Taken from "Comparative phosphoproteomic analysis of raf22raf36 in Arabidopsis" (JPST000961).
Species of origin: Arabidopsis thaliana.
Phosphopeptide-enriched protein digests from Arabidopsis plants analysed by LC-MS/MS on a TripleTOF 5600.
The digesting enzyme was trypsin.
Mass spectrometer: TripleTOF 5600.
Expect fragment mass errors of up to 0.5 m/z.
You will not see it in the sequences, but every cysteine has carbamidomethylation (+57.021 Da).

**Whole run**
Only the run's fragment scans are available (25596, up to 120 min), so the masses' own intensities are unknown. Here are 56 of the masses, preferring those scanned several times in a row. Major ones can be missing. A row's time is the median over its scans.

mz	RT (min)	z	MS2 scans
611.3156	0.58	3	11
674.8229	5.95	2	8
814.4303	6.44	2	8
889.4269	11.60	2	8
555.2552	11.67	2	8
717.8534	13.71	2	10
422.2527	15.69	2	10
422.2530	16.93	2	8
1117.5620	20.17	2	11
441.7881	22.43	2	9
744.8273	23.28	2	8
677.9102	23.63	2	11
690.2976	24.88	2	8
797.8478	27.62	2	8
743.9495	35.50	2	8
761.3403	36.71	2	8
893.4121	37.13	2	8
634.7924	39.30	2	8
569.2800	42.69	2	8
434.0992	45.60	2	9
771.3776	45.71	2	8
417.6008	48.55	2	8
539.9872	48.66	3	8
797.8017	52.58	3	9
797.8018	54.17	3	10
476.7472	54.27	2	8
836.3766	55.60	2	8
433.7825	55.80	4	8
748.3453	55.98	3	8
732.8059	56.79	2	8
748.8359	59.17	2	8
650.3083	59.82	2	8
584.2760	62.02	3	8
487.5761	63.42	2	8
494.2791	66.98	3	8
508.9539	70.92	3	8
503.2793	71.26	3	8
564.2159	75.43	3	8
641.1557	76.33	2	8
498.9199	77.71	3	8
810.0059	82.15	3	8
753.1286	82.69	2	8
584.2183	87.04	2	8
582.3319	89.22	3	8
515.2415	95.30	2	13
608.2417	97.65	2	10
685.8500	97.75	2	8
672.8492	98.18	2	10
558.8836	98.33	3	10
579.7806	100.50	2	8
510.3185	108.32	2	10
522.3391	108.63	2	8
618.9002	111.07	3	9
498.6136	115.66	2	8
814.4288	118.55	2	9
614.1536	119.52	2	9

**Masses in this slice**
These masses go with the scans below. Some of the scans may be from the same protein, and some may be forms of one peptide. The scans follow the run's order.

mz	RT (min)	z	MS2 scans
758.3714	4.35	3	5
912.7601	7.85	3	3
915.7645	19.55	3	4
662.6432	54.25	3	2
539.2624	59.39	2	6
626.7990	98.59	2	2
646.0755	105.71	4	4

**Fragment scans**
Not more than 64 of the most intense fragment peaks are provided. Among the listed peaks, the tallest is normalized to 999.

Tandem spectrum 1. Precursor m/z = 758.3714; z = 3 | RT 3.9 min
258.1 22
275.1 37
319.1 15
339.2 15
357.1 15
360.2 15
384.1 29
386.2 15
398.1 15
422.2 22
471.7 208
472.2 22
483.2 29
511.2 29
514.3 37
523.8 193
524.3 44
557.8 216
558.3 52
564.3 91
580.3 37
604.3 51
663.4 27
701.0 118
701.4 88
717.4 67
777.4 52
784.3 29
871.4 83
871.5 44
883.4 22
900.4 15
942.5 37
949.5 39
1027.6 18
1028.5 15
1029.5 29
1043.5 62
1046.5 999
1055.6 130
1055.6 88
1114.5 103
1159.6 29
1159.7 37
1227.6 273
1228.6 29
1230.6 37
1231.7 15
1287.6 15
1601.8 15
Peak labels: 258.1 (b2); 557.8 (b10++); 1029.5 (y8-NH3); 1046.5 (y8); 1114.5 (b10); 1159.7 (y9); 1227.6 (b11); 1228.6 (b11 iso1)
Possible sequences: {"KELADQLMGQIVPLSLQM[Oxidation]Y[Phospho]": 0.25, "SCARTYSGYIVNGQRFHTR": 0.10, "KELADQLMGQIVPLS[Phospho]LQM[Oxidation]Y": 0.10, "STVGEALPKYLFETQMDESK": 0.05}

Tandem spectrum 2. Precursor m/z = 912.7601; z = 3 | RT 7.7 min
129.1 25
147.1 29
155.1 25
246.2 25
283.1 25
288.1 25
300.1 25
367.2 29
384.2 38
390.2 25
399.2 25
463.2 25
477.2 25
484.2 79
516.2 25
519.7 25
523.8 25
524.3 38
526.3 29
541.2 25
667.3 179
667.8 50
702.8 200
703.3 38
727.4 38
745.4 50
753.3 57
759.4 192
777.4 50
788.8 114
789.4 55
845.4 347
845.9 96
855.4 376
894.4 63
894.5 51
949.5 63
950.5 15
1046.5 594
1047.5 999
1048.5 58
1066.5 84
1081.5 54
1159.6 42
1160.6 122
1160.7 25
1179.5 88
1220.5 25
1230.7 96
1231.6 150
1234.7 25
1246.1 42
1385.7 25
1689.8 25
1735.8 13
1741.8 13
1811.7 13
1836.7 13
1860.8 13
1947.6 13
Peak labels: 129.1 (y1-H2O); 147.1 (y1); 283.1 (a2); 524.3 (y9++); 667.3 (b12++ or y12++); 702.8 (b13++ or y13++); 845.4 (b16++ or y16++); 950.5 (b9-H3PO4); 1047.5 (y9); 1231.6 (b23++); 1234.7 (b11); 1246.1 (y24-H3PO4++); 1385.7 (y13-H2O); 1689.8 (b16)
Possible sequences: {"M[Oxidation]YSLIS[Phospho]AADADVANGNVTDALLCKK": 0.45, "M[Oxidation]YS[Phospho]LISAADADVANGNVTDALLCKK": 0.40}
Too few site-determining ions to place the modification firmly.

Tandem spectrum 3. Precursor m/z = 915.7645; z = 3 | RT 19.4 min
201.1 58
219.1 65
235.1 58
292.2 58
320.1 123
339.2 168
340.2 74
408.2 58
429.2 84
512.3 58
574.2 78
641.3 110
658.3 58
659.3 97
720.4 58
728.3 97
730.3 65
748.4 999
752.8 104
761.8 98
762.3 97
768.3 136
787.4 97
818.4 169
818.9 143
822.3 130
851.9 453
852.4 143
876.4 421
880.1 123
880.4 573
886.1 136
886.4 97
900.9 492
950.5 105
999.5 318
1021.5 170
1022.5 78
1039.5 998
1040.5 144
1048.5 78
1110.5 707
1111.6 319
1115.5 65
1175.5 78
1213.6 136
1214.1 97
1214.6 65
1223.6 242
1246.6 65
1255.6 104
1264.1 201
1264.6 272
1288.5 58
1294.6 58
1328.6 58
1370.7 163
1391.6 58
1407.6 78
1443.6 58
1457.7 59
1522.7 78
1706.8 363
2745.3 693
Peak labels: none
Possible sequences: not identified

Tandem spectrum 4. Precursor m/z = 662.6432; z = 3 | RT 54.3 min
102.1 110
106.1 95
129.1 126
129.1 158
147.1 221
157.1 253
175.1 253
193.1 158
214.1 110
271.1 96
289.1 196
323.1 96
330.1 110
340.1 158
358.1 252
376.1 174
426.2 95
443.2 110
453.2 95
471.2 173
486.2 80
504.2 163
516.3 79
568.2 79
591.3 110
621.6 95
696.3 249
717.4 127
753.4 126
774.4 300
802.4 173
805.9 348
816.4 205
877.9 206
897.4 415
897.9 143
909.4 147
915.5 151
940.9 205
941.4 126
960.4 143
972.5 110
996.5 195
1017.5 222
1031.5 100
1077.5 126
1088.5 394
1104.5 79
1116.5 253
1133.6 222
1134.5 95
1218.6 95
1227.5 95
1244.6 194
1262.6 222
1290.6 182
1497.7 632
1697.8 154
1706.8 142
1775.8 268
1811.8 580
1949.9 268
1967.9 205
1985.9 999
Peak labels: 129.1 (a1); 157.1 (y1-H2O); 175.1 (y1); 214.1 (y2-H2O); 271.1 (y3-H2O); 289.1 (y3); 323.1 (b3-H3PO4); 358.1 (y4-H2O); 376.1 (y4); 443.2 (b9-H3PO4++); 471.2 (y5-H2O); 621.6 (b12++); 696.3 (b6); 774.4 (y17-H2O++); 805.9 (b16++); 877.9 (b18++); 897.4 (b19-H2O++); 915.5 (y19++ or y10-NH3); 1290.6 (y14); 1497.7 (b15); 1697.8 (b17); 1811.8 (b19)
Possible sequences: {"RS[Phospho]PSSTSLSATSGPTISGGR": 0.25, "RSPSSTSLS[Phospho]ATSGPTISGGR": 0.25, "RSPS[Phospho]STSLSATSGPTISGGR": 0.15, "RSPSS[Phospho]TSLSATSGPTISGGR": 0.05}
Too few site-determining ions to place the modification firmly.

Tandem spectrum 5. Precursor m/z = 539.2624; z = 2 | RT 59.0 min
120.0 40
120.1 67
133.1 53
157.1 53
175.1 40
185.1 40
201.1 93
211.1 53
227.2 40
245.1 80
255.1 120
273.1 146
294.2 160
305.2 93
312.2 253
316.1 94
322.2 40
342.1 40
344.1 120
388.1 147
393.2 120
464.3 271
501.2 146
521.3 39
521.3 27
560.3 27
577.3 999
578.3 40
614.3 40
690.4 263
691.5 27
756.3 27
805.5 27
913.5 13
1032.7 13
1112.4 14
Peak labels: 157.1 (y1-H2O); 175.1 (y1); 245.1 (a2); 255.1 (b2-H2O); 273.1 (b2); 388.1 (b3); 464.3 (y3); 501.2 (b4); 560.3 (y4-NH3); 577.3 (y4); 578.3 (y4 iso1); 614.3 (b5); 690.4 (y5); 691.5 (y5 iso1); 805.5 (y6)
Possible sequences: {"[Acetyl]-MVDLLECR": 0.90}

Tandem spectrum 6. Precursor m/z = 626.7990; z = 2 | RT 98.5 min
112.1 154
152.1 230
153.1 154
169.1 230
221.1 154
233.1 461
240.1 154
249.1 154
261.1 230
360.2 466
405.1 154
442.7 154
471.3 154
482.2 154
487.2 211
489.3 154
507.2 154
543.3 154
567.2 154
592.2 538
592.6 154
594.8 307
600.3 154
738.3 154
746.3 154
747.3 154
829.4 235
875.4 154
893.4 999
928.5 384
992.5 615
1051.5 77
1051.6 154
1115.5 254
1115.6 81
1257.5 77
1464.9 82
Peak labels: 233.1 (a2); 261.1 (b2); 360.2 (y3); 471.3 (b4-H2O); 489.3 (b4 or y4-H2O); 507.2 (y4); 600.3 (b5-H2O); 746.3 (b6); 747.3 (y6-NH3); 875.4 (b7-H2O); 893.4 (b7); 992.5 (y8)
Possible sequences: {"MELDEKM[Oxidation]NVK": 0.90}

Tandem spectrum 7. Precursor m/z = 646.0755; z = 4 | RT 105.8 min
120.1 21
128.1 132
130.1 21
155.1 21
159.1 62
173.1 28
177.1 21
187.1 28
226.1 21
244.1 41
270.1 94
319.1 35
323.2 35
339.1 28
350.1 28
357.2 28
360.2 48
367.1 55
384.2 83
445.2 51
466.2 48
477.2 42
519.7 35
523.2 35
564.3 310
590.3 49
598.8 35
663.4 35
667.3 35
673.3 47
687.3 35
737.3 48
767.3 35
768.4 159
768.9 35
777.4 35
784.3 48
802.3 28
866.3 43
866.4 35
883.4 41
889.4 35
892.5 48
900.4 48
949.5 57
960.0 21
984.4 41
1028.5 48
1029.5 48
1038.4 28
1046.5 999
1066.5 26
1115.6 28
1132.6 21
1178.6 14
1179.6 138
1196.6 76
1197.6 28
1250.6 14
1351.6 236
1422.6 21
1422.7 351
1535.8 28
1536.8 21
Peak labels: 130.1 (y1-NH3); 159.1 (a2); 187.1 (b2); 360.2 (y3); 564.3 (y10++); 590.3 (b5); 673.3 (y6); 687.3 (b6-H2O); 784.3 (y7-H2O); 802.3 (y7); 1028.5 (y9)
Possible sequences: {"VSDKCDVY[Phospho]SYGVVLLELVTGRK as its M+1 isotope": 0.90}

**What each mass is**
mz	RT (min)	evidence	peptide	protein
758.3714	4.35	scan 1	KELADQLMGQIVPLSLQM[Oxidation]Y[Phospho] (only a guess)	APUM6, if the peptide is right
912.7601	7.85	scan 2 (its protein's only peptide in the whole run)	M[Oxidation]YSLIS[Phospho]AADADVANGNVTDALLCKK (site uncertain)	hypothetical protein (A0A7G2FLH1) (rests on one peptide)
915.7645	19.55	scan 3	not assigned	-
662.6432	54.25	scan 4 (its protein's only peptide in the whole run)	RS[Phospho]PSSTSLSATSGPTISGGR (only a guess)	Uncharacterized protein (A0A5S9XA81), if the peptide is right (rests on one peptide)
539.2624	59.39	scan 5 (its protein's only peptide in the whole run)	[Acetyl]-MVDLLECR	Uncharacterized protein (Q570D8) (rests on one peptide)
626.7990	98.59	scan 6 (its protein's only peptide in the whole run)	MELDEKM[Oxidation]NVK	Membrane lipoprotein (A0A178VI29) (rests on one peptide)
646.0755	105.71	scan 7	VSDKCDVY[Phospho]SYGVVLLELVTGRK as its M+1 isotope	-